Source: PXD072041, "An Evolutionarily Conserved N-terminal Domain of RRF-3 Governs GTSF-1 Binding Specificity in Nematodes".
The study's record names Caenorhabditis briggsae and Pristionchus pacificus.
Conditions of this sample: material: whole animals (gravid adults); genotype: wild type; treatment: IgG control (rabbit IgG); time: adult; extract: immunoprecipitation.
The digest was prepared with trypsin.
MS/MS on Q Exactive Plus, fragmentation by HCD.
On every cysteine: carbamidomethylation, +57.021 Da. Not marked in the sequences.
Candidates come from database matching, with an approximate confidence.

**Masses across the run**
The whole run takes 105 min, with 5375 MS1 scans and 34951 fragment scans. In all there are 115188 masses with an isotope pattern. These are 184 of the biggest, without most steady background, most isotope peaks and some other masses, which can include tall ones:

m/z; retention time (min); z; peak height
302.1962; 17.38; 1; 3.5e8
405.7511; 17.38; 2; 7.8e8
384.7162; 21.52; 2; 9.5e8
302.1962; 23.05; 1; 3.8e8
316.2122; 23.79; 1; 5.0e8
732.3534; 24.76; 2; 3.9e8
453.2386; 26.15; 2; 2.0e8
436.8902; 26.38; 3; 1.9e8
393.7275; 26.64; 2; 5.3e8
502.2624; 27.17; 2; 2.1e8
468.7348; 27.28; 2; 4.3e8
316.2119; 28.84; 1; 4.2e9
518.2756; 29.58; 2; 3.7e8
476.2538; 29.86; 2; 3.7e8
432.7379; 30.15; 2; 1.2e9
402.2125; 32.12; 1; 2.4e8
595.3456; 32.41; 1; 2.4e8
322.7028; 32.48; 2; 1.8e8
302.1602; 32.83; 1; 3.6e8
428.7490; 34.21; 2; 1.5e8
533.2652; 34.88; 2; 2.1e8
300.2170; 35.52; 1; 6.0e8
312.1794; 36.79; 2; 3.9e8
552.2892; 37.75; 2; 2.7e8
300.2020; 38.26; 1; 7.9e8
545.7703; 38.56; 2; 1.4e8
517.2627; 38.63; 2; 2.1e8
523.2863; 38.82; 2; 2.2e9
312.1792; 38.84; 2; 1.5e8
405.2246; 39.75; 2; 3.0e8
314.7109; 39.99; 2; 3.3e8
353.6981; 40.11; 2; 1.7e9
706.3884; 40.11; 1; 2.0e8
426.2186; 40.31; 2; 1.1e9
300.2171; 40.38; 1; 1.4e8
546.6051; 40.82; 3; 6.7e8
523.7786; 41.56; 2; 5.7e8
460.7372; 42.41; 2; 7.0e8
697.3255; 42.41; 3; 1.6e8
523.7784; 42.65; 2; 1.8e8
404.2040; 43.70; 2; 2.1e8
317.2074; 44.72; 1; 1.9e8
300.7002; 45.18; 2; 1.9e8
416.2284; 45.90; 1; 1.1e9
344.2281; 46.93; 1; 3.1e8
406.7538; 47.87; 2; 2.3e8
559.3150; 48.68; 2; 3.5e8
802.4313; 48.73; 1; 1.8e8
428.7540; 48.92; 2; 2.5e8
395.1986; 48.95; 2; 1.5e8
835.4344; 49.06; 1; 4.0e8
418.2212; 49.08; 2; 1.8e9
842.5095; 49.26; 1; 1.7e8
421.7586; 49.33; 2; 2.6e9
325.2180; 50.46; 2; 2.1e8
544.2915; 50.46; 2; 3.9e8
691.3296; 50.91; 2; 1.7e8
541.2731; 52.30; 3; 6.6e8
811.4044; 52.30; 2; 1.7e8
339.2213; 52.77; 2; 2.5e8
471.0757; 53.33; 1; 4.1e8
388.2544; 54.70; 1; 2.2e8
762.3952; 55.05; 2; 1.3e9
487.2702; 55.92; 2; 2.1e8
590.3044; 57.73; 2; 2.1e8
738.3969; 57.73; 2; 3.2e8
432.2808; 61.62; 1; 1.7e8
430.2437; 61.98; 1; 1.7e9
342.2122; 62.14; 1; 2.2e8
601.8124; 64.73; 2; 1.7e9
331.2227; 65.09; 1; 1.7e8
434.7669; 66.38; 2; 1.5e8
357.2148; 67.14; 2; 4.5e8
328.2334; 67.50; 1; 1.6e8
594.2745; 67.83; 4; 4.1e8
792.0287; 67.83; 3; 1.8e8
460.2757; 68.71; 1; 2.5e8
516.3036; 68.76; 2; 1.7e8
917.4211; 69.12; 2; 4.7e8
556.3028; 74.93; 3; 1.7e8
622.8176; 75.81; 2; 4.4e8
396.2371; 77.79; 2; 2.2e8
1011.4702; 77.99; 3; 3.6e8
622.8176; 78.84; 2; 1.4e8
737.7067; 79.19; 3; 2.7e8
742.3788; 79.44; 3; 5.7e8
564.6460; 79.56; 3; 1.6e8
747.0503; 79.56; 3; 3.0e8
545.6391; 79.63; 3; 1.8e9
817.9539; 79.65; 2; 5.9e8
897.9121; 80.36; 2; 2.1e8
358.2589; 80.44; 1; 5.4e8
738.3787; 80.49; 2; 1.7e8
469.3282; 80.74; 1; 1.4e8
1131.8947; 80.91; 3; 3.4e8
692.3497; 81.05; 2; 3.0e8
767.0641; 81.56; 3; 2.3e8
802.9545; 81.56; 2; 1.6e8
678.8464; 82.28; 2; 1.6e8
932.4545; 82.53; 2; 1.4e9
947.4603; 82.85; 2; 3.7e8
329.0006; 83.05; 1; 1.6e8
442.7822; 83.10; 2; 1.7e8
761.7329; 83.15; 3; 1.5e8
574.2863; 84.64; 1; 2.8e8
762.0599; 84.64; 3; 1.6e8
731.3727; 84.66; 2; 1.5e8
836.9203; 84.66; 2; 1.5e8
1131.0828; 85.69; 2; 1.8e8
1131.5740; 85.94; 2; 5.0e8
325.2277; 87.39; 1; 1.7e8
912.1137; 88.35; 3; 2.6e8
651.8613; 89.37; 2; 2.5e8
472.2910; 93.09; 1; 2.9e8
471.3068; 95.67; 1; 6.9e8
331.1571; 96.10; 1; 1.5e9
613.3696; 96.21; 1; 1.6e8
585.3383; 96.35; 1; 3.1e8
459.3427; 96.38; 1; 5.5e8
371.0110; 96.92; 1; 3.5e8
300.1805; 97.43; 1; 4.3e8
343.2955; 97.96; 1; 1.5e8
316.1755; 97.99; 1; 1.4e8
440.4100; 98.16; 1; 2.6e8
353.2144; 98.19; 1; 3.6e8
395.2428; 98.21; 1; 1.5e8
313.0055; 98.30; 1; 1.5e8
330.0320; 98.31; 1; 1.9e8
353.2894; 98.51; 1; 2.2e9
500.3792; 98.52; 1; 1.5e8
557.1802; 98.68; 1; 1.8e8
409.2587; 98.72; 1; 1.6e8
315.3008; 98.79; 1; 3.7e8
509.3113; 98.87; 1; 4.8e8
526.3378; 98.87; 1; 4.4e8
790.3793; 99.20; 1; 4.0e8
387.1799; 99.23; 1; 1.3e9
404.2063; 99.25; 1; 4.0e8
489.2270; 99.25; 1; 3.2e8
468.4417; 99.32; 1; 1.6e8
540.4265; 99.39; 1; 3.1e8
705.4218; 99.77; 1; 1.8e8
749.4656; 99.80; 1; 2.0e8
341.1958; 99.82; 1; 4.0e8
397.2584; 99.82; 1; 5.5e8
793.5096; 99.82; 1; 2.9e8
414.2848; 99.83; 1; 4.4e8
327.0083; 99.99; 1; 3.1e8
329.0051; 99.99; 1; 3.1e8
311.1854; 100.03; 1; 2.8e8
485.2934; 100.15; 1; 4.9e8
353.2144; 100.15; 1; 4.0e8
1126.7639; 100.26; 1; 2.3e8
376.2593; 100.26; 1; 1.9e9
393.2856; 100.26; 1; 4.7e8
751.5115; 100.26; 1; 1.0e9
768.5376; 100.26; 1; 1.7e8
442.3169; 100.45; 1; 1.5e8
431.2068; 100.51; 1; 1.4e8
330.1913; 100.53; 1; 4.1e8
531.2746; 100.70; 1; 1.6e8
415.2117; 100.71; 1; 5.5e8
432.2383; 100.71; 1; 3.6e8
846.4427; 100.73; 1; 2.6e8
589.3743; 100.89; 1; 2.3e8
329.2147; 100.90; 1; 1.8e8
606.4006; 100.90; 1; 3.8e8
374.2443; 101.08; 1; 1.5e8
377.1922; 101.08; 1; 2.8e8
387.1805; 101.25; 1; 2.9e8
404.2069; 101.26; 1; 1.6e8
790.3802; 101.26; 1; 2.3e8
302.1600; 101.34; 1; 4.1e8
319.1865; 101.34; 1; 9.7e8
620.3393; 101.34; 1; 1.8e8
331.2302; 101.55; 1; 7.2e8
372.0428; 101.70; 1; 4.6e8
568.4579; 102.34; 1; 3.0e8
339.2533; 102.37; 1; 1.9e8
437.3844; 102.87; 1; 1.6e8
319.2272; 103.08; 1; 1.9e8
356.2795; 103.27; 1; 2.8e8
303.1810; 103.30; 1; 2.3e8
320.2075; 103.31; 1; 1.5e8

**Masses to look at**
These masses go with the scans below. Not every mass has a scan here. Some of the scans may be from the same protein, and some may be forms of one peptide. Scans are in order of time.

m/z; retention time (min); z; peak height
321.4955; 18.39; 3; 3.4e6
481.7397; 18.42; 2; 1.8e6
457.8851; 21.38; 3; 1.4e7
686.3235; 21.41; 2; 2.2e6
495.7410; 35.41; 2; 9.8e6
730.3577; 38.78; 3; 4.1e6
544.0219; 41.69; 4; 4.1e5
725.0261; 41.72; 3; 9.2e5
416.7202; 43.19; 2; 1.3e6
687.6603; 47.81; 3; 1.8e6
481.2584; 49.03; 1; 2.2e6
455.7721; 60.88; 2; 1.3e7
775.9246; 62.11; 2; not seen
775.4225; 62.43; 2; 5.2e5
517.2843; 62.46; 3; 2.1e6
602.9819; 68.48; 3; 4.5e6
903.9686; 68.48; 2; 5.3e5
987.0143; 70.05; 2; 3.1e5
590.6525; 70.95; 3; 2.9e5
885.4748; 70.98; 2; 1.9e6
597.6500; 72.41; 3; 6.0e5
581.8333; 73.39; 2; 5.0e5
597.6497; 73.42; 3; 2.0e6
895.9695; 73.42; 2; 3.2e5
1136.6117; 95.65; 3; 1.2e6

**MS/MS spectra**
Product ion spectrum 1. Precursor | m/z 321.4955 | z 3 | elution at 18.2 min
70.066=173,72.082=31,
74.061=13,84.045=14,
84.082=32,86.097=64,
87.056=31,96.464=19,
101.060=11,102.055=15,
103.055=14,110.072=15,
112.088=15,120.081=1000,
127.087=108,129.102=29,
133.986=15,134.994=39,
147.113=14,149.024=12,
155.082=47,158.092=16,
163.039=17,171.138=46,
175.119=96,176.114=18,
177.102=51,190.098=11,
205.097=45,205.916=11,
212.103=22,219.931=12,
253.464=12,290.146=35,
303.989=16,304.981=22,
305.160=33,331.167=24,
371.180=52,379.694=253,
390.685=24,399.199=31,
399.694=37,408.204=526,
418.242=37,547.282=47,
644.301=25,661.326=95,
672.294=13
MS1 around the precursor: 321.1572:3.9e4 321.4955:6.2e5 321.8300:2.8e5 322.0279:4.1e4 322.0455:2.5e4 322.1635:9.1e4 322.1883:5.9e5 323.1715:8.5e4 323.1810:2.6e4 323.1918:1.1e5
Assigned peaks: 175.119 y1 +R, 290.146 y2 +D, 418.242 y3 +K, 547.282 y4 +E, 661.326 y5 +N, 331.167 y5 2+, 379.694 y6 2+ +P, 253.464 y6 3+, 408.204 y7 2+ +G, 205.097 b2 +FG, 158.092 y1-NH3, 644.301 y5-NH3, 371.180 y6-NH3 2+, 399.199 y7-H2O 2+, 399.694 y7-NH3 2+, 177.102 a2, 127.087 int. GP-CO, 155.082 int. GP, 212.103 int. PN, 70.066 immonium P, 84.045 immonium E-H2O, 84.082 immonium K-NH3, 87.056 immonium N, 102.055 immonium E, 112.088 immonium R-NH3, 120.081 immonium F
Candidate sequences: {"FGPNEKDR": "very strong, 99%"}
Source protein: Cle-1 (WBGene00096046, A0A2A6CIR4, Pristionchus pacificus)

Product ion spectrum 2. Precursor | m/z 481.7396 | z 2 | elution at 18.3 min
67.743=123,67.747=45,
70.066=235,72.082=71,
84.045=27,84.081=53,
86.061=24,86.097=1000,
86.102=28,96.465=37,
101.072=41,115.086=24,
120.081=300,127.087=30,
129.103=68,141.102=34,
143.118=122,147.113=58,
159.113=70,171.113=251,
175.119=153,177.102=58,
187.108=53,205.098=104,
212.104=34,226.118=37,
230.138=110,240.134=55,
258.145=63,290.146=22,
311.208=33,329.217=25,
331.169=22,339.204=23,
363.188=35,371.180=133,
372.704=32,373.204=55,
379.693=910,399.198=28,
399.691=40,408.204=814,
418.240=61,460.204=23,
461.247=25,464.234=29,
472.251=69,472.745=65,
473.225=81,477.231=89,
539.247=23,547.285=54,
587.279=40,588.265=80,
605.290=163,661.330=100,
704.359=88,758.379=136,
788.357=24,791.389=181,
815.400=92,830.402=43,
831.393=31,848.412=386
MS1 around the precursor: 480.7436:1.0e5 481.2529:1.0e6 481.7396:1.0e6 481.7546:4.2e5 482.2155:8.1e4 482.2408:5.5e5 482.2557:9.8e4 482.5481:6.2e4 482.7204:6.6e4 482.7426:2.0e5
Same neutral mass as scan 1, at another charge and at about the same time. Recurring here: scan 1's y1, y2, y3, y4, y5, y5 2+, y6 2+ and y7 2+.
Assigned peaks: 175.119 y1 +R, 290.146 y2 +D, 418.240 y3 +K, 547.285 y4 +E, 661.330 y5 +N, 331.169 y5 2+, 758.379 y6 +P, 379.693 y6 2+, 815.400 y7 +G, 408.204 y7 2+, 205.098 b2 +FG, 788.357 b7, 371.180 y6-NH3 2+, 399.198 y7-H2O 2+, 399.691 y7-NH3 2+, 177.102 a2, 473.225 prec-NH3 2+, 212.104 int. PN, 70.066 immonium P, 84.045 immonium E-H2O, 84.081 immonium K-NH3, 120.081 immonium F
Candidate sequences: {"FGPNEKDR": "very strong, 99%"}
Source protein: Cle-1 (WBGene00096046, A0A2A6CIR4, Pristionchus pacificus)
Likely interfering peptide: LGSVQNTDK (2+, m/z 481.25): 147.113 y1, 171.113 b2, 258.145 b3, 363.188 y3, 477.231 y4, 605.290 y5, 704.359 y6, 791.389 y7, 848.412 y8

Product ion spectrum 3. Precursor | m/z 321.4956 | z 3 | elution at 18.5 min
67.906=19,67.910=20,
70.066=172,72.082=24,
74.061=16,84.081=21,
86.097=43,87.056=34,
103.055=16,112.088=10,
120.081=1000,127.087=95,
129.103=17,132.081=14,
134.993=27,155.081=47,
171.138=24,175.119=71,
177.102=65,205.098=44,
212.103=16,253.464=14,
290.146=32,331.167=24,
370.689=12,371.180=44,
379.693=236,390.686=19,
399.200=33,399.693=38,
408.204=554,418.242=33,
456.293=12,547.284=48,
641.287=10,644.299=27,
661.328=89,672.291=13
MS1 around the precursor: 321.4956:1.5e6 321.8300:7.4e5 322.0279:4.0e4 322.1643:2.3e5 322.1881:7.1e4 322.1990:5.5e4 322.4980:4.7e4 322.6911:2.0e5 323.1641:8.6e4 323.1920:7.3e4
Same precursor as scan 1 and at about the same time. The peaks in common include that scan's y2, y3, y4, y5, y5 2+, y6 2+, y6 3+ and y7 2+.
Assigned peaks: 175.119 y1 +R, 290.146 y2 +D, 418.242 y3 +K, 547.284 y4 +E, 661.328 y5 +N, 331.167 y5 2+, 379.693 y6 2+ +P, 253.464 y6 3+, 408.204 y7 2+ +G, 205.098 b2 +FG, 644.299 y5-NH3, 370.689 y6-H2O 2+, 371.180 y6-NH3 2+, 399.200 y7-H2O 2+, 399.693 y7-NH3 2+, 177.102 a2, 127.087 int. GP-CO, 155.081 int. GP, 212.103 int. PN, 70.066 immonium P, 84.081 immonium K-NH3, 87.056 immonium N, 112.088 immonium R-NH3, 120.081 immonium F
Candidate sequences: {"FGPNEKDR": "very strong, 99%"}
Source protein: Cle-1 (WBGene00096046, A0A2A6CIR4, Pristionchus pacificus)

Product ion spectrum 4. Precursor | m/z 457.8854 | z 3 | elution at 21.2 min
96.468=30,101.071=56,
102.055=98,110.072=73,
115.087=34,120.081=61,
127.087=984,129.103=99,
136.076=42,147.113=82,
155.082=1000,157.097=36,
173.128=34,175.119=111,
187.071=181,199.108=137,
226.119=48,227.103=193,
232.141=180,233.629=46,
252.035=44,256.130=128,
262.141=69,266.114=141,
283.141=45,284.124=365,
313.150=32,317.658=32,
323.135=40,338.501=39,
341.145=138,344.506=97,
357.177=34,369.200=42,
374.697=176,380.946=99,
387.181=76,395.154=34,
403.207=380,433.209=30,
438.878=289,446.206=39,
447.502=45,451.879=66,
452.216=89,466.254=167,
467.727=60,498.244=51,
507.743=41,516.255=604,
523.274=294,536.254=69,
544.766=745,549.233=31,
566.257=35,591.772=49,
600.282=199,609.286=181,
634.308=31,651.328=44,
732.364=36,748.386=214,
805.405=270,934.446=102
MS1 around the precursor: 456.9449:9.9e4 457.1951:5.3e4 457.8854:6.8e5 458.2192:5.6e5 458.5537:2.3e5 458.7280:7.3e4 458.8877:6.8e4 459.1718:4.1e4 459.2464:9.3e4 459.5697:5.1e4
Assigned peaks: 175.119 y1 +R, 232.141 y2 +G, 369.200 y3 +H, 466.254 y4 +P, 233.629 y4 2+, 523.274 y5 +G, 262.141 y5 2+, 651.328 y6 +Q, 748.386 y7 +P, 374.697 y7 2+, 805.405 y8 +G, 403.207 y8 2+, 934.446 y9 +E, 467.727 y9 2+, 516.255 y10 2+ +P, 544.766 y11 2+ +G, 609.286 y12 2+ +E, 438.878 y13 3+ +P, 155.082 b2 +GP, 284.124 b3 +E, 341.145 b4 +G, 634.308 y6-NH3, 317.658 y6-NH3 2+, 507.743 y10-NH3 2+, 536.254 y11-NH3 2+, 600.282 y12-H2O 2+, 266.114 b3-H2O, 323.135 b4-H2O, 549.233 b6-H2O, 127.087 a2, 256.130 a3, 313.150 a4, 451.879 prec-H2O 3+, 187.071 int. EG, 199.108 int. PE-CO, 226.119 int. PQ, 227.103 int. PE, 283.141 int. GPQ, 566.257 int. PEGPQG, 101.071 immonium Q, 102.055 immonium E, 110.072 immonium H, 452.216 prec-H2O 3+ isotope
Candidate sequences: {"GPEGPEGPQGPHGR": "very strong, 99%"}
Source protein: Cle-1 (WBGene00096046, A0A2A6CIR4, Pristionchus pacificus)

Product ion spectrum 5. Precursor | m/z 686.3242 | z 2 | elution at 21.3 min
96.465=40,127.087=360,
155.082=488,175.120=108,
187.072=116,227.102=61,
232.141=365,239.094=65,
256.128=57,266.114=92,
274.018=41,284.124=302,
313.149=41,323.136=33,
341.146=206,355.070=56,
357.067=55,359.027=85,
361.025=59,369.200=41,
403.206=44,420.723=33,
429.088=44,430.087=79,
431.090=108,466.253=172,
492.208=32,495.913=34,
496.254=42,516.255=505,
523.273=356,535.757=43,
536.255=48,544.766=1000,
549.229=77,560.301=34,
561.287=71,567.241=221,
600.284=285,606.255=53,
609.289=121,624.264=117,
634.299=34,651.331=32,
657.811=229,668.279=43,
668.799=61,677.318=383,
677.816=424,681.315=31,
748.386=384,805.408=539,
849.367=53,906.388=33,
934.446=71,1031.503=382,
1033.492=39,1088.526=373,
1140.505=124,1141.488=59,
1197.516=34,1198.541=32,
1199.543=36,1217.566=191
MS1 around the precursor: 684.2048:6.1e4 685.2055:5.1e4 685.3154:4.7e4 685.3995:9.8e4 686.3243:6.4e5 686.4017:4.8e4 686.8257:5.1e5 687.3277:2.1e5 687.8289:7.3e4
Same neutral mass as scan 4, at another charge and at about the same time. Shared peaks include scan 4's y6, y7, y8, y8 2+, y9, y10 2+, y11 2+ and y12 2+.
Assigned peaks: 175.120 y1 +R, 232.141 y2 +G, 369.200 y3 +H, 466.253 y4 +P, 523.273 y5 +G, 651.331 y6 +Q, 748.386 y7 +P, 805.408 y8 +G, 403.206 y8 2+, 934.446 y9 +E, 1031.503 y10 +P, 516.255 y10 2+, 1088.526 y11 +G, 544.766 y11 2+, 1217.566 y12 +E, 609.289 y12 2+, 657.811 y13 2+ +P, 155.082 b2 +GP, 284.124 b3 +E, 341.146 b4 +G, 567.241 b6 +PE, 624.264 b7 +G, 849.367 b9 +PQ, 906.388 b10 +G, 1140.505 b12 +PH, 634.299 y6-NH3, 535.757 y11-H2O 2+, 536.255 y11-NH3 2+, 600.284 y12-H2O 2+, 266.114 b3-H2O, 323.136 b4-H2O, 549.229 b6-H2O, 606.255 b7-H2O, 127.087 a2, 256.128 a3, 313.149 a4, 677.318 prec-H2O 2+, 677.816 prec-NH3 2+, 187.072 int. EG, 227.102 int. PE
Candidate sequences: {"GPEGPEGPQGPHGR": "very strong, 99%"}
Source protein: Cle-1 (WBGene00096046, A0A2A6CIR4, Pristionchus pacificus)

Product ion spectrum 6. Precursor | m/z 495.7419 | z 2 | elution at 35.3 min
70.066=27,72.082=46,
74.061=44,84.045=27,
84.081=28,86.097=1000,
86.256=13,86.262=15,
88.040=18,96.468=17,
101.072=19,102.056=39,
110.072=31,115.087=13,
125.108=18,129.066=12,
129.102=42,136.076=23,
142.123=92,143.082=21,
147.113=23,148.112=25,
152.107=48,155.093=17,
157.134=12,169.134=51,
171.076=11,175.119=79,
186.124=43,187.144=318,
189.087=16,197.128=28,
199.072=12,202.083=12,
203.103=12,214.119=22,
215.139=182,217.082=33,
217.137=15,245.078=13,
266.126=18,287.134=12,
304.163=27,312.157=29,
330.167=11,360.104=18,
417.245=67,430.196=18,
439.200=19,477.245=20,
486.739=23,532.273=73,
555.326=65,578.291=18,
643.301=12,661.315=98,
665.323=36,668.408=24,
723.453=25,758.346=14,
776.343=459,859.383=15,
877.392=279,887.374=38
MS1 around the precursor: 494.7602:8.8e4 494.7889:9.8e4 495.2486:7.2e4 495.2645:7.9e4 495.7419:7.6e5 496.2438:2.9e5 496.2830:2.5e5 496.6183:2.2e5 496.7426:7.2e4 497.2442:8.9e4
Assigned peaks: 175.119 y1 +R, 304.163 y2 +E, 417.245 y3 +I, 532.273 y4 +D, 661.315 y5 +E, 776.343 y6 +D, 877.392 y7 +T, 439.200 y7 2+, 215.139 b2 +LT, 330.167 b3 +D, 287.134 y2-NH3, 643.301 y5-H2O, 859.383 y7-H2O, 430.196 y7-H2O 2+, 197.128 b2-H2O, 312.157 b3-H2O, 187.144 a2, 486.739 prec-H2O 2+, 189.087 int. TD-CO, 199.072 int. TD-H2O, 217.082 int. TD, 245.078 int. DE, 360.104 int. DED, 74.061 immonium T, 84.045 immonium E-H2O, 86.097 immonium L/I, 88.040 immonium D, 102.056 immonium E
Candidate sequences: {"LTDEDIER": "very strong, 99%"}
Source protein: Cle-1 (WBGene00096046, A0A2A6CIR4, Pristionchus pacificus)

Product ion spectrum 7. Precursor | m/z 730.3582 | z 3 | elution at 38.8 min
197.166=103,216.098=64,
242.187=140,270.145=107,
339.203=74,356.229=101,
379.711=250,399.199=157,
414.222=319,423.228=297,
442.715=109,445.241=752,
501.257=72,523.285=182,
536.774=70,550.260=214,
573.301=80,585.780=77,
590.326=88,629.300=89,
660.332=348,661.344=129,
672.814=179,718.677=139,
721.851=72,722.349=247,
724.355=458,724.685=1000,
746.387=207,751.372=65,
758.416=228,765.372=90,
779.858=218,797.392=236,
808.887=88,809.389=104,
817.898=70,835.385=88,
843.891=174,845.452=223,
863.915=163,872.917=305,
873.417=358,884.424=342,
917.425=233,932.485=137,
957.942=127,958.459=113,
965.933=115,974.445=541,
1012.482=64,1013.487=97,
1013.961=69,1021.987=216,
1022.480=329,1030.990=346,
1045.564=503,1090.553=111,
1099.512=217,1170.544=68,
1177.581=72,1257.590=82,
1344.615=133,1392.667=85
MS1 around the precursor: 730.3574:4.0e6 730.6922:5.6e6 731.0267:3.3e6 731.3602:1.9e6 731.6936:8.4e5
Assigned peaks: 445.241 y4, 573.301 y5 +Q, 660.332 y6 +S, 797.392 y7 +H, 399.199 y7 2+, 884.424 y8 +S, 442.715 y8 2+, 1012.482 y9 +Q, 1099.512 y10 +S, 550.260 y10 2+, 1170.544 y11 +A, 585.780 y11 2+, 1257.590 y12 +S, 629.300 y12 2+, 1344.615 y13 +S, 672.814 y13 2+, 722.349 y14 2+ +V, 779.858 y15 2+ +D, 843.891 y16 2+ +Q, 917.425 y17 2+ +F, 974.445 y18 2+ +N, 1030.990 y19 2+ +I, 242.187 b2 +KI, 356.229 b3 +N, 746.387 b6 +FQD, 845.452 b7 +V, 423.228 b7 2+, 932.485 b8 +S, 1090.553 b10 +SA, 1177.581 b11 +S, 1392.667 b13 +QS, 765.372 b14 2+ +H, 808.887 b15 2+ +S, 872.917 b16 2+ +Q, 1021.987 b19 2+ +P[Oxidation]GQ, 965.933 y18-NH3 2+, 1022.480 y19-NH3 2+, 339.203 b3-NH3, 414.222 b7-H2O 2+, 501.257 b9-H2O 2+, 536.774 b10-H2O 2+, 863.915 b16-H2O 2+, 724.355 prec-H2O 3+, 724.685 prec-NH3 3+, 216.098 int. SQ, 809.389 b15 2+ isotope, 873.417 b16 2+ isotope
Candidate sequences: {"KINFQDVSSASQSHSQP[Oxidation]GQK": "moderate, 70%", "something else": "very weak, 30%"}
Source protein: Cle-1 (WBGene00096046, A0A2A6CIR4, Pristionchus pacificus), if the peptide is right

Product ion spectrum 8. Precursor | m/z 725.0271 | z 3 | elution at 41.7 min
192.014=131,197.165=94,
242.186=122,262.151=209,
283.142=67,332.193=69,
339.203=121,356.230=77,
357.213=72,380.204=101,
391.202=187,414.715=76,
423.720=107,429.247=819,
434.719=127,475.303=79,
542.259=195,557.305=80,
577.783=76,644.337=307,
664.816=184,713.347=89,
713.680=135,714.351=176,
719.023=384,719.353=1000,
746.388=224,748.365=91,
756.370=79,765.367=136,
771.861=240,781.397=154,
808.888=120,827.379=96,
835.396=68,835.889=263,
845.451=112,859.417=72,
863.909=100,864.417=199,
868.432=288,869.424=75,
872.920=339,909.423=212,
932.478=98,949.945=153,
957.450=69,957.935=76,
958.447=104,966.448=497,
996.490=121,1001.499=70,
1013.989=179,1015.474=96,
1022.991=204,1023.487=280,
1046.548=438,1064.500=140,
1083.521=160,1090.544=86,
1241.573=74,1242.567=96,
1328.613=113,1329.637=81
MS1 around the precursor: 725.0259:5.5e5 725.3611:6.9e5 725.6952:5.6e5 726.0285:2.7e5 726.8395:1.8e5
Assigned peaks: 332.193 y3 +GQK, 429.247 y4 +P, 557.305 y5 +Q, 644.337 y6 +S, 781.397 y7 +H, 391.202 y7 2+, 868.432 y8 +S, 434.719 y8 2+, 996.490 y9 +Q, 1083.521 y10 +S, 542.259 y10 2+, 577.783 y11 2+ +A, 1241.573 y12 +S, 1328.613 y13 +S, 664.816 y13 2+, 714.351 y14 2+ +V, 771.861 y15 2+ +D, 835.889 y16 2+ +Q, 909.423 y17 2+ +F, 966.448 y18 2+ +N, 1022.991 y19 2+ +I, 242.186 b2 +KI, 356.230 b3 +N, 746.388 b6 +FQD, 845.451 b7 +V, 932.478 b8 +S, 1090.544 b10 +SA, 765.367 b14 2+, 808.888 b15 2+ +S, 872.920 b16 2+ +Q, 949.945 b18 2+ +PG, 1013.989 b19 2+ +Q, 827.379 y16-NH3 2+, 957.450 y18-H2O 2+, 957.935 y18-NH3 2+, 339.203 b3-NH3, 414.715 b7-NH3 2+, 1001.499 b9-H2O, 756.370 b14-H2O 2+, 863.909 b16-H2O 2+, 864.417 b16-NH3 2+, 719.023 prec-H2O 3+, 719.353 prec-NH3 3+, 283.142 int. QPG, 1023.487 y19 2+ isotope, 1242.567 y12 isotope
Candidate sequences: {"KINFQDVSSASQSHSQPGQK": "very strong, 99%"}
Source protein: Cle-1 (WBGene00096046, A0A2A6CIR4, Pristionchus pacificus)

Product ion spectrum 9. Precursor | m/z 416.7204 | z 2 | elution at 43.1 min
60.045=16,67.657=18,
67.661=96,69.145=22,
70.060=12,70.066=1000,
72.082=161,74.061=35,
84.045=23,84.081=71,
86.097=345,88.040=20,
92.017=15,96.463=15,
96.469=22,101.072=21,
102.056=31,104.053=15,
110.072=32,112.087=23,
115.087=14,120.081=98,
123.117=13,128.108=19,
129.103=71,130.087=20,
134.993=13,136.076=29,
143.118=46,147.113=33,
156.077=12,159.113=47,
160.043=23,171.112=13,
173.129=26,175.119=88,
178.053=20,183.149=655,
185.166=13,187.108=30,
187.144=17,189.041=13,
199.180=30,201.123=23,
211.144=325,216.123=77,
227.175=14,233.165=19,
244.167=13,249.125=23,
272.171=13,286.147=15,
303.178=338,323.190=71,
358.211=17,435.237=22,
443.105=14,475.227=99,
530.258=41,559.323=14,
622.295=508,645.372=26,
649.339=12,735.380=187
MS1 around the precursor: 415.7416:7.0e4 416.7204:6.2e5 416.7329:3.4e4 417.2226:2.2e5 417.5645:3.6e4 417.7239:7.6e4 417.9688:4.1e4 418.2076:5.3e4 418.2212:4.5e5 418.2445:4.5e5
Assigned peaks: 175.119 y1 +R, 303.178 y2 +Q, 475.227 y4 +GD, 622.295 y5 +F, 735.380 y6 +L, 211.144 b2 +PL, 358.211 b3 +F, 530.258 b5 +GD, 183.149 a2, 70.066 immonium P, 84.045 immonium Q-NH3, 86.097 immonium L/I, 88.040 immonium D, 101.072 immonium Q, 112.087 immonium R-NH3, 120.081 immonium F
Candidate sequences: {"PLFGDQR": "strong, 95%"}
Source protein: Cle-1 (WBGene00096046, A0A2A6CIR4, Pristionchus pacificus)

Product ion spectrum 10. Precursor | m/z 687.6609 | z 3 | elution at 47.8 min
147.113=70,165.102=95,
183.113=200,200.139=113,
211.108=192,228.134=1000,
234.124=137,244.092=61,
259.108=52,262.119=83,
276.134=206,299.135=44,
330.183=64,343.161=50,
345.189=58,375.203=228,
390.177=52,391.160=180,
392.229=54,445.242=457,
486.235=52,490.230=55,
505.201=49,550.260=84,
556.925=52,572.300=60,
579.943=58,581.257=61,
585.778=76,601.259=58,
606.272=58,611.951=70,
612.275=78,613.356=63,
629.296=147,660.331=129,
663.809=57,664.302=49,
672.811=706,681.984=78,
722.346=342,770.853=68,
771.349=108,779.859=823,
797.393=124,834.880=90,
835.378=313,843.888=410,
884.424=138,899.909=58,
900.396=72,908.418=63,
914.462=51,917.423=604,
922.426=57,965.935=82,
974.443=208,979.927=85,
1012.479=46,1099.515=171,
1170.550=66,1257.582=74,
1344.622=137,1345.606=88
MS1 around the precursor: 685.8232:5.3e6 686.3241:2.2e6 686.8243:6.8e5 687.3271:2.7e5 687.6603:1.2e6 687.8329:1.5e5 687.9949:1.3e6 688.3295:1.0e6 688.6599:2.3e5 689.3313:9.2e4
Assigned peaks: 147.113 y1 +K, 445.242 y4 +P[Oxidation]GQ, 660.331 y6 +SQ, 797.393 y7 +H, 884.424 y8 +S, 1012.479 y9 +Q, 1099.515 y10 +S, 550.260 y10 2+, 1170.550 y11 +A, 585.778 y11 2+, 1257.582 y12 +S, 629.296 y12 2+, 1344.622 y13 +S, 672.811 y13 2+, 722.346 y14 2+ +V, 779.859 y15 2+ +D, 843.888 y16 2+ +Q, 917.423 y17 2+ +F, 611.951 y17 3+, 974.443 y18 2+ +N, 228.134 b2 +IN, 375.203 b3 +F, 663.809 y13-H2O 2+, 664.302 y13-NH3 2+, 770.853 y15-H2O 2+, 771.349 y15-NH3 2+, 834.880 y16-H2O 2+, 835.378 y16-NH3 2+, 908.418 y17-H2O 2+, 965.935 y18-NH3 2+, 211.108 b2-NH3, 486.235 b4-NH3, 601.259 b5-NH3, 200.139 a2, 681.984 prec-NH3 3+, 234.124 int. NF-CO, 244.092 int. QD, 262.119 int. NF, 276.134 int. FQ, 299.135 int. QP[Oxidation]G, 343.161 int. QDV, 390.177 int. NFQ, 391.160 int. FQD, 490.230 int. FQDV, 505.201 int. NFQD
Candidate sequences: {"INFQDVSSASQSHSQP[Oxidation]GQK": "moderate, 70%", "something else": "very weak, 30%"}
Source protein: Cle-1 (WBGene00096046, A0A2A6CIR4, Pristionchus pacificus), if the peptide is right

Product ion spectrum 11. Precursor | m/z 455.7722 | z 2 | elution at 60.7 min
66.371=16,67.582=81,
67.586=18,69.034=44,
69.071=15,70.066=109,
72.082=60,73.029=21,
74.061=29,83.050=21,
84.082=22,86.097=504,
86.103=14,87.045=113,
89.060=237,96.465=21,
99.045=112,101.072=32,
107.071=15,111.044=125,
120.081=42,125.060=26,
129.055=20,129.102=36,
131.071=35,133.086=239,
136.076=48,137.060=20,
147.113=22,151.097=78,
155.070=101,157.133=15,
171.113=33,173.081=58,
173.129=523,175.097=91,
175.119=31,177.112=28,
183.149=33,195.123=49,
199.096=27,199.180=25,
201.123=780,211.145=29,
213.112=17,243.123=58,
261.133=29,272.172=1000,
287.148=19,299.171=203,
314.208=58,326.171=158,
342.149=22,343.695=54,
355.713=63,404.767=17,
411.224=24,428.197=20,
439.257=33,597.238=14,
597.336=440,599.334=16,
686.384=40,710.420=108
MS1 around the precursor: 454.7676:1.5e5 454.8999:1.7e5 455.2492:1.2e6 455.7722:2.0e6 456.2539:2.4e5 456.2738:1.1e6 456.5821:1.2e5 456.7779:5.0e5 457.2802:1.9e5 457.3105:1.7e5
Assigned peaks: 175.119 y1 +R, 272.172 y2 +P, 597.336 y5 +PID, 299.171 y5 2+, 710.420 y6 +I, 355.713 y6 2+, 201.123 b2 +TV, 314.208 b3 +I, 74.061 a1, 173.129 a2, 183.149 int. IP-CO, 211.145 int. IP, 326.171 int. PID, 439.257 int. IPID, 70.066 immonium P, 72.082 immonium V, 86.097 immonium L/I
Candidate sequences: {"TVIPIDPR": "moderate, 70%", "something else": "very weak, 30%"}
Source protein: Cle-1 (WBGene00096046, A0A2A6CIR4, Pristionchus pacificus), if the peptide is right

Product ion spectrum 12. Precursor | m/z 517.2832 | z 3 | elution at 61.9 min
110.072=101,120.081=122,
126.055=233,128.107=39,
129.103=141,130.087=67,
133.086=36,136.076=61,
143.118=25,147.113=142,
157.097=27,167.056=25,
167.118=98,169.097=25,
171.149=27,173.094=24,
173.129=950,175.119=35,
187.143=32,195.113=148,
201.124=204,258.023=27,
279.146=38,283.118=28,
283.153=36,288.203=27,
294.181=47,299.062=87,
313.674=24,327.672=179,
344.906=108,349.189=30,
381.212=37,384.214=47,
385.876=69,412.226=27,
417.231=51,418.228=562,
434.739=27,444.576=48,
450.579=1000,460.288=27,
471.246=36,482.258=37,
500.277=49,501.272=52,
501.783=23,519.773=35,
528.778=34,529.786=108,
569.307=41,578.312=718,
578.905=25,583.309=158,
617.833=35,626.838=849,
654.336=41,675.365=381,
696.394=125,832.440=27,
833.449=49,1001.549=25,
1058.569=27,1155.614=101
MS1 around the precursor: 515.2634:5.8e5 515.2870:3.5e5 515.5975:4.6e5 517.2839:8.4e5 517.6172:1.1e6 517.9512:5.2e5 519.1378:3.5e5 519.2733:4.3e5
Assigned peaks: 147.113 y1 +K, 294.181 y2 +F, 381.212 y3 +S, 482.258 y4 +T, 583.309 y5 +T, 696.394 y6 +L, 833.449 y7 +H, 417.231 y7 2+, 1001.549 y9 +PA, 501.272 y9 2+, 1058.569 y10 +G, 529.786 y10 2+, 1155.614 y11 +P, 578.312 y11 2+, 626.838 y12 2+ +P, 418.228 y12 3+, 675.365 y13 2+ +P, 450.579 y13 3+, 201.124 b2 +SI, 129.103 y1-H2O, 130.087 y1-NH3, 283.153 y5-H2O 2+, 569.307 y11-H2O 2+, 617.833 y12-H2O 2+, 173.129 a2, 167.118 int. PP-CO, 169.097 int. PA, 195.113 int. PP, 349.189 int. PPPG, 110.072 immonium H, 120.081 immonium F
Candidate sequences: {"SIPPPGPAHLTTSFK": "very strong, 99%"}
Source protein: Cle-1 (WBGene00096046, A0A2A6CIR4, Pristionchus pacificus)

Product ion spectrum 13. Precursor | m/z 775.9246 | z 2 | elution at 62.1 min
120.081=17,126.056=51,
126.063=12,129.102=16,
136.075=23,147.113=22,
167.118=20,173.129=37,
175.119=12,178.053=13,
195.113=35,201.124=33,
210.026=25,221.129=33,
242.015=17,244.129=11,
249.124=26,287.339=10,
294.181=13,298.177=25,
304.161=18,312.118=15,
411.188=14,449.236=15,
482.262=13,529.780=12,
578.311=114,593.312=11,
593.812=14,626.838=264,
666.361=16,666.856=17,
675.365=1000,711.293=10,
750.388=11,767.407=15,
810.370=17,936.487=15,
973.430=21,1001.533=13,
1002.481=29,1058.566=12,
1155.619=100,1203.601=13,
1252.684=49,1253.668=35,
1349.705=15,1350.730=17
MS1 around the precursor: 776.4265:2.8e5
Assigned peaks: 147.113 y1 +K, 294.181 y2 +F, 482.262 y4 +TS, 1001.533 y9, 1058.566 y10 +G, 529.780 y10 2+, 1155.619 y11 +P, 578.311 y11 2+, 626.838 y12 2+ +P, 675.365 y13 2+ +P, 201.124 b2 +SI, 298.177 b3 +P, 129.102 y1-H2O, 666.361 y13-H2O 2+, 666.856 y13-NH3 2+, 173.129 a2, 167.118 int. PP-CO, 195.113 int. PP, 120.081 immonium F
Candidate sequences: {"SIPPPGPAHLTTSFK isolated at M+1": "very strong, 99%"}
Source protein: Cle-1 (WBGene00096046, A0A2A6CIR4, Pristionchus pacificus)

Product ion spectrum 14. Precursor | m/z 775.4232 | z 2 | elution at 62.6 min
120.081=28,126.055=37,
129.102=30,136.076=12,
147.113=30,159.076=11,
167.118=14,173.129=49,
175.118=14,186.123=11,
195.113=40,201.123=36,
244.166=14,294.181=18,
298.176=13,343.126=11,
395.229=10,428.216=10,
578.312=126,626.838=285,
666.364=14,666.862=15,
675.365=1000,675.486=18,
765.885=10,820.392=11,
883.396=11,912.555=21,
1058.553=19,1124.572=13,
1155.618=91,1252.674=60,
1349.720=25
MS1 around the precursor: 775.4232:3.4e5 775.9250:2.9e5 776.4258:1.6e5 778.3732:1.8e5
Same neutral mass as scan 12, in a different charge state. Recurring here: scan 12's b2, y1, y2, y11, y11 2+, y12 2+ and y13 2+.
Assigned peaks: 147.113 y1 +K, 294.181 y2 +F, 1155.618 y11, 578.312 y11 2+, 1252.674 y12 +P, 626.838 y12 2+, 1349.720 y13 +P, 675.365 y13 2+, 201.123 b2 +SI, 298.176 b3 +P, 395.229 b4 +P, 129.102 y1-H2O, 666.364 y13-H2O 2+, 173.129 a2, 167.118 int. PP-CO, 195.113 int. PP, 120.081 immonium F, 666.862 y13-H2O 2+ isotope
Candidate sequences: {"SIPPPGPAHLTTSFK": "strong, 90%"}
Source protein: Cle-1 (WBGene00096046, A0A2A6CIR4, Pristionchus pacificus)

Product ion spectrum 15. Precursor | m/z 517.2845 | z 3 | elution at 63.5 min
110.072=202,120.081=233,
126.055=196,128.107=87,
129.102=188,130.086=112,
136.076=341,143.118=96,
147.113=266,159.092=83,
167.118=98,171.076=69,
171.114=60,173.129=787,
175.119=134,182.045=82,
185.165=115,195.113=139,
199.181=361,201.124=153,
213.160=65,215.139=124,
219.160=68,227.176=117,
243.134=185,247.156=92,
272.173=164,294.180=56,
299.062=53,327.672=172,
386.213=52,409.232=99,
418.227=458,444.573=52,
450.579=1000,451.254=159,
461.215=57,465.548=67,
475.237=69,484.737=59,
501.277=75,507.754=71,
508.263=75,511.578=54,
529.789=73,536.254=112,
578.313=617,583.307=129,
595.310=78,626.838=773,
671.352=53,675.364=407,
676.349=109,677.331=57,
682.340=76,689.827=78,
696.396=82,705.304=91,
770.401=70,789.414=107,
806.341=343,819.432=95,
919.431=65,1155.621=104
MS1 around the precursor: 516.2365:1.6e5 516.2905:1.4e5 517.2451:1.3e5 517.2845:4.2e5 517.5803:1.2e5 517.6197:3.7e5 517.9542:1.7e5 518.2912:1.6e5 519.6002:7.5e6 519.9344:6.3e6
The same neutral mass as scan 14, at another charge. The peaks in common include that scan's b2, y1, y2, y11, y11 2+, y12 2+ and y13 2+.
Assigned peaks: 147.113 y1 +K, 294.180 y2 +F, 583.307 y5 +TTS, 696.396 y6 +L, 501.277 y9 2+ +PAH, 529.789 y10 2+ +G, 1155.621 y11 +P, 578.313 y11 2+, 626.838 y12 2+ +P, 418.227 y12 3+, 675.364 y13 2+ +P, 450.579 y13 3+, 201.124 b2 +SI, 129.102 y1-H2O, 130.086 y1-NH3, 173.129 a2, 110.072 immonium H, 120.081 immonium F
Candidate sequences: {"SIPPPGPAHLTTSFK": "very strong, 99%"}
Source protein: Cle-1 (WBGene00096046, A0A2A6CIR4, Pristionchus pacificus)

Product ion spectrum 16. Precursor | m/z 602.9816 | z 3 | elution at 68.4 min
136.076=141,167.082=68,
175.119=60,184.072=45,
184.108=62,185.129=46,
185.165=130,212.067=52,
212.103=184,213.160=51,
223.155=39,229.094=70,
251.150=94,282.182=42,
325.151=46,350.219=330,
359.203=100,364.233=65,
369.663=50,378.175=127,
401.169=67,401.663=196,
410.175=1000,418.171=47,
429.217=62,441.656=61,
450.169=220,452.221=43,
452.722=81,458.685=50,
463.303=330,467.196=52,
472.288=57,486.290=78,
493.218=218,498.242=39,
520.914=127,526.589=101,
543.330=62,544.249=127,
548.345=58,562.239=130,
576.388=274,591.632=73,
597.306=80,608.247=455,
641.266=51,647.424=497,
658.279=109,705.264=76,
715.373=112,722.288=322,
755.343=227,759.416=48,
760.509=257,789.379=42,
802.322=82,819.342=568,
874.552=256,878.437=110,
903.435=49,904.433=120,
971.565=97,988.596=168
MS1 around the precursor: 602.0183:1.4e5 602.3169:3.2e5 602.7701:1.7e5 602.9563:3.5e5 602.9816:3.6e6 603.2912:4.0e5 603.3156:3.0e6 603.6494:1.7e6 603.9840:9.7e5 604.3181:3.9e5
Assigned peaks: 175.119 y1 +R, 493.218 y4 +GNM[Oxidation], 608.247 y5 +N[Deamidated], 722.288 y6 +N, 819.342 y7 +P, 410.175 y7 2+, 467.196 y8 2+ +N, 213.160 b2 +VI, 350.219 b3 +H, 463.303 b4 +L, 576.388 b5 +I, 647.424 b6 +A, 760.509 b7 +L, 874.552 b8 +N, 988.596 b9 +N, 543.330 b10 2+ +P, 544.249 y5-CH4SO, 705.264 y6-NH3, 755.343 y7-CH4SO, 802.322 y7-NH3, 378.175 y7-CH4SO 2+, 401.663 y7-NH3 2+, 458.685 y8-NH3 2+, 789.379 y14-NH3 2+, 971.565 b9-NH3, 486.290 b9-NH3 2+, 185.165 a2, 597.306 prec-NH3 3+, 184.108 int. NP-CO, 185.129 int. IA, 212.103 int. NP, 223.155 int. IH-CO, 229.094 int. NN, 251.150 int. IH, 364.233 int. IHL
Candidate sequences: {"VIHLIALNNPNN[Deamidated]GNM[Oxidation]R": "very strong, 98%"}
Source protein: Cle-1 (WBGene00096046, A0A2A6CIR4, Pristionchus pacificus)

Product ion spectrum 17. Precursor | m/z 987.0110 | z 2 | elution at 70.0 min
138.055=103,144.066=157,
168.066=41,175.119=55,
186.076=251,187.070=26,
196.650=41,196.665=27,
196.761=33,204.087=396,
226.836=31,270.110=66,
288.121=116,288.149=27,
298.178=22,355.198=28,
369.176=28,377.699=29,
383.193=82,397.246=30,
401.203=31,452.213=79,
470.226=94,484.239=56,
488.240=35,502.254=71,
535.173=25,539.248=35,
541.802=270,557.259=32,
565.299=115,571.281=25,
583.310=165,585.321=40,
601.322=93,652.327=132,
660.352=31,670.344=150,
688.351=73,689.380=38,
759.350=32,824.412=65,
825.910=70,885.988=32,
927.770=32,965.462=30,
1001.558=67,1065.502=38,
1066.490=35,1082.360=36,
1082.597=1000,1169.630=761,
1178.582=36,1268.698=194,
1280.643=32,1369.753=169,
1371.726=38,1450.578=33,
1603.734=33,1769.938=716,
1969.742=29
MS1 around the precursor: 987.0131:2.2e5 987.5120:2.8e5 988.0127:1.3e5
Assigned peaks: 175.119 y1 +R, 1082.597 y10, 541.802 y10 2+, 1169.630 y11 +S, 585.321 y11 2+, 1268.698 y12 +V, 1369.753 y13 +T, 187.070 b2 +GE, 288.121 b3 +T, 401.203 b4 +I, 502.254 b5 +T, 601.322 b6 +V, 688.351 b7 +S, 270.110 b3-H2O, 383.193 b4-H2O, 484.239 b5-H2O, 583.310 b6-H2O, 670.344 b7-H2O, 138.055 ox HexNAc fragment, 144.066 ox HexNAc fragment, 168.066 ox HexNAc-2H2O, 186.076 ox HexNAc-H2O, 204.087 ox HexNAc, 1769.938 Y0
Candidate sequences: {"GETITVSPPAQTNSLVR plus O-linked sugar of composition HexNAc1 (+203.079 Da), site not determined": "strong, 90%"}
Source protein: Cle-1 (WBGene00096046, A0A2A6CIR4, Pristionchus pacificus)

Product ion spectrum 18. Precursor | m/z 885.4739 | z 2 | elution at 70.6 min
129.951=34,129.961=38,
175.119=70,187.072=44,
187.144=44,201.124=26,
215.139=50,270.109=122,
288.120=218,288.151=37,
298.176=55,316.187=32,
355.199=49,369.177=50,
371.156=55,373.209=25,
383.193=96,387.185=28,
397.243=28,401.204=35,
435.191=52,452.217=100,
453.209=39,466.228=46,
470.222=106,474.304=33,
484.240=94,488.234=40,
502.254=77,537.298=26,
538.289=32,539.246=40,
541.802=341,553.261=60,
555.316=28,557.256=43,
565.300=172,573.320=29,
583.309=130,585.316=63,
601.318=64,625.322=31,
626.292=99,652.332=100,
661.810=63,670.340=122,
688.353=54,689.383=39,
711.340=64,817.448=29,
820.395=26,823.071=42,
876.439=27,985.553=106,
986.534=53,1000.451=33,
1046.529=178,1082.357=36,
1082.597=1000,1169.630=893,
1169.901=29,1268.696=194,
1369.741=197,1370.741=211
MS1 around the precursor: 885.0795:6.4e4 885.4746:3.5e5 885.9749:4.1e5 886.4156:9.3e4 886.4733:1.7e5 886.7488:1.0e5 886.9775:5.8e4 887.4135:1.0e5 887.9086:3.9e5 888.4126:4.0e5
Assigned peaks: 175.119 y1 +R, 474.304 y4 +SLV, 817.448 y7 +QTN, 985.553 y9 +PA, 1082.597 y10 +P, 541.802 y10 2+, 1169.630 y11 +S, 585.316 y11 2+, 1268.696 y12 +V, 1369.741 y13 +T, 187.072 b2 +GE, 288.120 b3 +T, 401.204 b4 +I, 502.254 b5 +T, 601.318 b6 +V, 688.353 b7 +S, 270.109 b3-H2O, 383.193 b4-H2O, 484.240 b5-H2O, 583.309 b6-H2O, 670.340 b7-H2O, 373.209 a4, 187.144 int. TI-CO, 201.124 int. TV, 215.139 int. TI, 298.176 int. TIT-H2O, 316.187 int. TIT, 1370.741 y13 isotope
Candidate sequences: {"GETITVSPPAQTNSLVR": "very strong, 99%"}
Source protein: Cle-1 (WBGene00096046, A0A2A6CIR4, Pristionchus pacificus)

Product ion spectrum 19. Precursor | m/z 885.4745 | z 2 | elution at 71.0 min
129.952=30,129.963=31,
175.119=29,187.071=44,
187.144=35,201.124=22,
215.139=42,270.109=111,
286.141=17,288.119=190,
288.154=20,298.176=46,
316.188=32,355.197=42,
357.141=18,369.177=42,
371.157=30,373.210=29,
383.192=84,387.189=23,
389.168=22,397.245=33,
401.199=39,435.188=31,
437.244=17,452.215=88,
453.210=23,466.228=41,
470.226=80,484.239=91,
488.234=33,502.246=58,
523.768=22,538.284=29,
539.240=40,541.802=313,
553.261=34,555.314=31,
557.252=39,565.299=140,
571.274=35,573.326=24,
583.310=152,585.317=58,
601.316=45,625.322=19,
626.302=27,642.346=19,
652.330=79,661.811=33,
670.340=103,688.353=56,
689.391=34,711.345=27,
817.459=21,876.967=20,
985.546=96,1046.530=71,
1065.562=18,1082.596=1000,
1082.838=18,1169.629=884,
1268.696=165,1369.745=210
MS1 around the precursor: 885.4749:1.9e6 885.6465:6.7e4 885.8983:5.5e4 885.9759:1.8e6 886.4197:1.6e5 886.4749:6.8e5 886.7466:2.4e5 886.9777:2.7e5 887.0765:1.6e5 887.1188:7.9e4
The same precursor as scan 18 and at about the same time. Recurring here: that scan's y7, y9, y10, y10 2+, y11, y11 2+, y12 and y13.
Assigned peaks: 175.119 y1 +R, 689.391 y6, 817.459 y7 +Q, 985.546 y9 +PA, 1082.596 y10 +P, 541.802 y10 2+, 1169.629 y11 +S, 585.317 y11 2+, 1268.696 y12 +V, 1369.745 y13 +T, 187.071 b2 +GE, 288.119 b3 +T, 401.199 b4 +I, 502.246 b5 +T, 601.316 b6 +V, 688.353 b7 +S, 1065.562 y10-NH3, 270.109 b3-H2O, 383.192 b4-H2O, 484.239 b5-H2O, 583.310 b6-H2O, 670.340 b7-H2O, 373.210 a4, 573.326 a6, 876.967 prec-NH3 2+, 187.144 int. TI-CO, 201.124 int. TV, 215.139 int. TI, 288.154 int. TVS, 298.176 int. TIT-H2O, 316.188 int. TIT
Candidate sequences: {"GETITVSPPAQTNSLVR": "very strong, 99%"}
Source protein: Cle-1 (WBGene00096046, A0A2A6CIR4, Pristionchus pacificus)

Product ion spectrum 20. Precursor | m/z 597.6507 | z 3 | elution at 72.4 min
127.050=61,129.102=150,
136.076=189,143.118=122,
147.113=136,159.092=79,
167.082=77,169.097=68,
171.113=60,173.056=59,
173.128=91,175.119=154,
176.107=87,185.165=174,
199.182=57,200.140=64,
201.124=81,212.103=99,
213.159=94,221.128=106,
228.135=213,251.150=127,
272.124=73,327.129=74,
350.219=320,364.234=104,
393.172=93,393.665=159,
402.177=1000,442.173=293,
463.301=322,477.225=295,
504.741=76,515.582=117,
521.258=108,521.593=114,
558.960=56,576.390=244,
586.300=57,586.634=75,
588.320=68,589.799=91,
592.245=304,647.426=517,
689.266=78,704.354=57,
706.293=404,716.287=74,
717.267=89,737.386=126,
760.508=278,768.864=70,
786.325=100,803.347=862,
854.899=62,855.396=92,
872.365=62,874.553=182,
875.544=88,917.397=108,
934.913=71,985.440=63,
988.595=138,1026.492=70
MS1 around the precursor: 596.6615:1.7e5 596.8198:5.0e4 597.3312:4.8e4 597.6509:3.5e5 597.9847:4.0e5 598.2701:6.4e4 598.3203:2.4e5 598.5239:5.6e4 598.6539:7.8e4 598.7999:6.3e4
Relative to scan 16, the neutral mass is about 15.99 Da lighter. Shared peaks include scan 16's b3, b4, b5, b6, b7, b8, b9 and y1. Shifted by that mass, divided by the ion's charge: that scan's y4 to 477.225, y6 to 706.293, y7 to 803.347, y7 2+ to 402.177.
Assigned peaks: 175.119 y1 +R, 477.225 y4 +GNM, 706.293 y6 +NN[Deamidated], 803.347 y7 +P, 402.177 y7 2+, 917.397 y8 +N, 213.159 b2 +VI, 350.219 b3 +H, 463.301 b4 +L, 576.390 b5 +I, 647.426 b6 +A, 760.508 b7 +L, 874.553 b8 +N, 988.595 b9 +N, 689.266 y6-NH3, 786.325 y7-NH3, 393.665 y7-NH3 2+, 185.165 a2, 173.056 int. N[Deamidated]G, 200.140 int. LN-CO, 212.103 int. NP, 228.135 int. LN, 251.150 int. IH, 327.129 int. PNN[Deamidated], 364.234 int. IHL
Candidate sequences: {"VIHLIALNNPNN[Deamidated]GNMR": "very strong, 98%"}
Source protein: Cle-1 (WBGene00096046, A0A2A6CIR4, Pristionchus pacificus)

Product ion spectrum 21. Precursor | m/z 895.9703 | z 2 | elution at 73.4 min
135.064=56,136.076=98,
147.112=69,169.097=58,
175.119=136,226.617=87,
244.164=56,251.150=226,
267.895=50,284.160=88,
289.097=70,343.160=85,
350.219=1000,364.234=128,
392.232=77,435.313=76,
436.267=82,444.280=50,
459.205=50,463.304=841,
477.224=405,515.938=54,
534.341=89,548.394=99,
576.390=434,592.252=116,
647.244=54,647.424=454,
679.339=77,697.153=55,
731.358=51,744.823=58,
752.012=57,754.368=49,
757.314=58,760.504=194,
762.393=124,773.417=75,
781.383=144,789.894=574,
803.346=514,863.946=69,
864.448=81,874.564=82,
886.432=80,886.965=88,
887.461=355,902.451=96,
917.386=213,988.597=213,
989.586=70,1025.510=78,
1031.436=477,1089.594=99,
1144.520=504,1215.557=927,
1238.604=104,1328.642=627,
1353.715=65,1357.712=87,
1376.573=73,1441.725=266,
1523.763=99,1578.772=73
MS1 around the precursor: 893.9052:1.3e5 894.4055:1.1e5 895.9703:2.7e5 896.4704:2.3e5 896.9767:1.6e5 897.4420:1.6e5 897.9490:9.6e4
Same neutral mass as scan 20, at another charge. Shared peaks include that scan's b6, b7, b8, b9, y1, y4, y7 and y8.
Assigned peaks: 175.119 y1 +R, 477.224 y4 +GNM, 592.252 y5 +N[Deamidated], 803.346 y7 +PN, 917.386 y8 +N, 459.205 y8 2+, 1031.436 y9 +N, 1144.520 y10 +L, 1215.557 y11 +A, 1328.642 y12 +I, 1441.725 y13 +L, 1578.772 y14 +H, 789.894 y14 2+, 350.219 b3 +VIH, 463.304 b4 +L, 576.390 b5 +I, 647.424 b6 +A, 760.504 b7 +L, 874.564 b8 +N, 988.597 b9 +N, 781.383 y14-NH3 2+, 1353.715 b13-H2O, 548.394 a5, 886.965 prec-H2O 2+, 887.461 prec-NH3 2+, 251.150 int. IH, 364.234 int. IHL
Candidate sequences: {"VIHLIALNNPNN[Deamidated]GNMR": "very strong, 99%"}
Source protein: Cle-1 (WBGene00096046, A0A2A6CIR4, Pristionchus pacificus)

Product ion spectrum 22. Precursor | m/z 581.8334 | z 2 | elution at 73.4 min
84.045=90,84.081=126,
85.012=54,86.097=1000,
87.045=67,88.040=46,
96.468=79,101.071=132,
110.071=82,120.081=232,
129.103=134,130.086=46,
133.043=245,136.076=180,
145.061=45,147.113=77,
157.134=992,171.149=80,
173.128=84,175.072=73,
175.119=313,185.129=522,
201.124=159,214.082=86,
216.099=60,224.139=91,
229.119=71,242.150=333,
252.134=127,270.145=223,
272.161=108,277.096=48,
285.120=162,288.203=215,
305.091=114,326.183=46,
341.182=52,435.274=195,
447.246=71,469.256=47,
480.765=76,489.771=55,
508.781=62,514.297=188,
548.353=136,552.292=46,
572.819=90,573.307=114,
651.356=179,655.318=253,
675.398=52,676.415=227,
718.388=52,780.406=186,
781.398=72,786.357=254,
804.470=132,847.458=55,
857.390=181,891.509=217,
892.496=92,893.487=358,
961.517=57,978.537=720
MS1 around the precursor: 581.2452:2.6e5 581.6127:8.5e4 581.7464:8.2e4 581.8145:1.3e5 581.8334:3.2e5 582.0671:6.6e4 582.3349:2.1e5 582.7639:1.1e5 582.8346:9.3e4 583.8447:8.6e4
Assigned peaks: 175.119 y1 +R, 288.203 y2 +L, 435.274 y3 +F, 548.353 y4 +L, 676.415 y5 +Q, 804.470 y6 +Q, 891.509 y7 +S, 978.537 y8 +S, 489.771 y8 2+, 185.129 b2 +AL, 272.161 b3 +S, 961.517 y8-NH3, 480.765 y8-H2O 2+, 341.182 b4-H2O, 157.134 a2, 572.819 prec-H2O 2+, 173.128 int. LS-CO, 175.072 int. SS, 201.124 int. LS, 216.099 int. SQ, 242.150 int. QL, 84.045 immonium Q-NH3, 86.097 immonium L/I, 101.071 immonium Q, 120.081 immonium F
Candidate sequences: {"ALSSQQLFLR": "very strong, 99%"}
Source protein: Cle-1 (WBGene00096046, A0A2A6CIR4, Pristionchus pacificus)

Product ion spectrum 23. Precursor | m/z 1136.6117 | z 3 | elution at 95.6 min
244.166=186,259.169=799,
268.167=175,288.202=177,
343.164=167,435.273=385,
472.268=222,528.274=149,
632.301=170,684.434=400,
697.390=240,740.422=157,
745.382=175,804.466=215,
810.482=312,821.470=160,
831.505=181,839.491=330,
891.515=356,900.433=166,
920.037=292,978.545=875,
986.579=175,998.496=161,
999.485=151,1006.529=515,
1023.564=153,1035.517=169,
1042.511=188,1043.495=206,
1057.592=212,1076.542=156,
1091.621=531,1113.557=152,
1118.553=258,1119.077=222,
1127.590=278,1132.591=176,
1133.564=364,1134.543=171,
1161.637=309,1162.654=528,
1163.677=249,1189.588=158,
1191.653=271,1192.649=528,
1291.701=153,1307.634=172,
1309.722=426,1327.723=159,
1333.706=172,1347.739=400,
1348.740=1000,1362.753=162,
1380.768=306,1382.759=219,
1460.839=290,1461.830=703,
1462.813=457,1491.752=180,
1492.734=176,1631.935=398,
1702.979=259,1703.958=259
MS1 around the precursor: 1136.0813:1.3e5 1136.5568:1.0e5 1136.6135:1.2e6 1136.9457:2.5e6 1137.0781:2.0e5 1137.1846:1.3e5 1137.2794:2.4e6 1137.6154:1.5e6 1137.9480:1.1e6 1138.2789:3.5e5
Compared with scan 22, this peptide measures about 2245.16 Da heavier. The peaks in common include scan 22's y2, y3, y6, y7 and y8.
Assigned peaks: 288.202 y2 +LR, 435.273 y3 +F, 804.466 y6 +QQL, 891.515 y7 +S, 978.545 y8 +S, 1091.621 y9 +L, 1162.654 y10 +A, 1309.722 y11 +F, 1380.768 y12 +A, 1132.591 y21 2+, 740.422 b7, 839.491 b8 +V, 1057.592 b10 +FA, 1291.701 y11-H2O, 1362.753 y12-H2O, 821.470 b8-H2O, 268.167 int. GPL
Candidate sequences: {"VLPTTVEVFASGPLTDEGTLAFALSSQQLFLR": "strong, 90%"}
Source protein: Cle-1 (WBGene00096046, A0A2A6CIR4, Pristionchus pacificus)

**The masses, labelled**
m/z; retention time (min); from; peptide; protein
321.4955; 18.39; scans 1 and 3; FGPNEKDR; Cle-1 (A0A2A6CIR4)
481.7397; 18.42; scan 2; FGPNEKDR; Cle-1 (A0A2A6CIR4)
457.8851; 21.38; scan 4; GPEGPEGPQGPHGR; Cle-1 (A0A2A6CIR4)
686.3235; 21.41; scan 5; GPEGPEGPQGPHGR; Cle-1 (A0A2A6CIR4)
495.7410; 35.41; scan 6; LTDEDIER; Cle-1 (A0A2A6CIR4)
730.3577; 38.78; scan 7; KINFQDVSSASQSHSQP[Oxidation]GQK (uncertain); Cle-1 (A0A2A6CIR4), if the peptide is right
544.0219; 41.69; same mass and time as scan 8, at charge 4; KINFQDVSSASQSHSQPGQK; Cle-1 (A0A2A6CIR4)
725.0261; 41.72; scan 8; KINFQDVSSASQSHSQPGQK; Cle-1 (A0A2A6CIR4)
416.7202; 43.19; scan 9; PLFGDQR; Cle-1 (A0A2A6CIR4)
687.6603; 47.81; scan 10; INFQDVSSASQSHSQP[Oxidation]GQK (uncertain); Cle-1 (A0A2A6CIR4), if the peptide is right
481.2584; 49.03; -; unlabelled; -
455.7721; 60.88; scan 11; TVIPIDPR (uncertain); Cle-1 (A0A2A6CIR4), if the peptide is right
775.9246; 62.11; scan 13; SIPPPGPAHLTTSFK isolated at M+1; Cle-1 (A0A2A6CIR4)
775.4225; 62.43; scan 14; SIPPPGPAHLTTSFK; Cle-1 (A0A2A6CIR4)
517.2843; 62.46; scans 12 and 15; SIPPPGPAHLTTSFK; Cle-1 (A0A2A6CIR4)
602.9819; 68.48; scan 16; VIHLIALNNPNN[Deamidated]GNM[Oxidation]R; Cle-1 (A0A2A6CIR4)
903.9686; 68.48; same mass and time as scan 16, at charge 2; VIHLIALNNPNN[Deamidated]GNM[Oxidation]R; Cle-1 (A0A2A6CIR4)
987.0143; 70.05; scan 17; GETITVSPPAQTNSLVR with O-linked sugar of composition HexNAc1 (+203.079 Da) (unlocalised); Cle-1 (A0A2A6CIR4)
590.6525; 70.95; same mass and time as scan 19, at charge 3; GETITVSPPAQTNSLVR; Cle-1 (A0A2A6CIR4)
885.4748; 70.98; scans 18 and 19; GETITVSPPAQTNSLVR; Cle-1 (A0A2A6CIR4)
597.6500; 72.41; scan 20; VIHLIALNNPNN[Deamidated]GNMR; Cle-1 (A0A2A6CIR4)
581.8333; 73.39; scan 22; ALSSQQLFLR; Cle-1 (A0A2A6CIR4)
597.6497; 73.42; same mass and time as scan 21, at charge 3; VIHLIALNNPNN[Deamidated]GNMR; Cle-1 (A0A2A6CIR4)
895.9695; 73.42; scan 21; VIHLIALNNPNN[Deamidated]GNMR; Cle-1 (A0A2A6CIR4)
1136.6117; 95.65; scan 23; VLPTTVEVFASGPLTDEGTLAFALSSQQLFLR; Cle-1 (A0A2A6CIR4)

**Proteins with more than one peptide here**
- Scans 1, 2, 3, 4, 5, 6, 8, 9, 12, 13, 14, 15, 16, 17, 18, 19, 20, 21, 22 and 23: 10 peptides of Cle-1 (WBGene00096046, A0A2A6CIR4, Pristionchus pacificus). These scans cover residues 366-385, 453-466, 471-478, 524-572 and 632-677 of its 1926 residues. Scans 7, 10 and 11 may belong here too.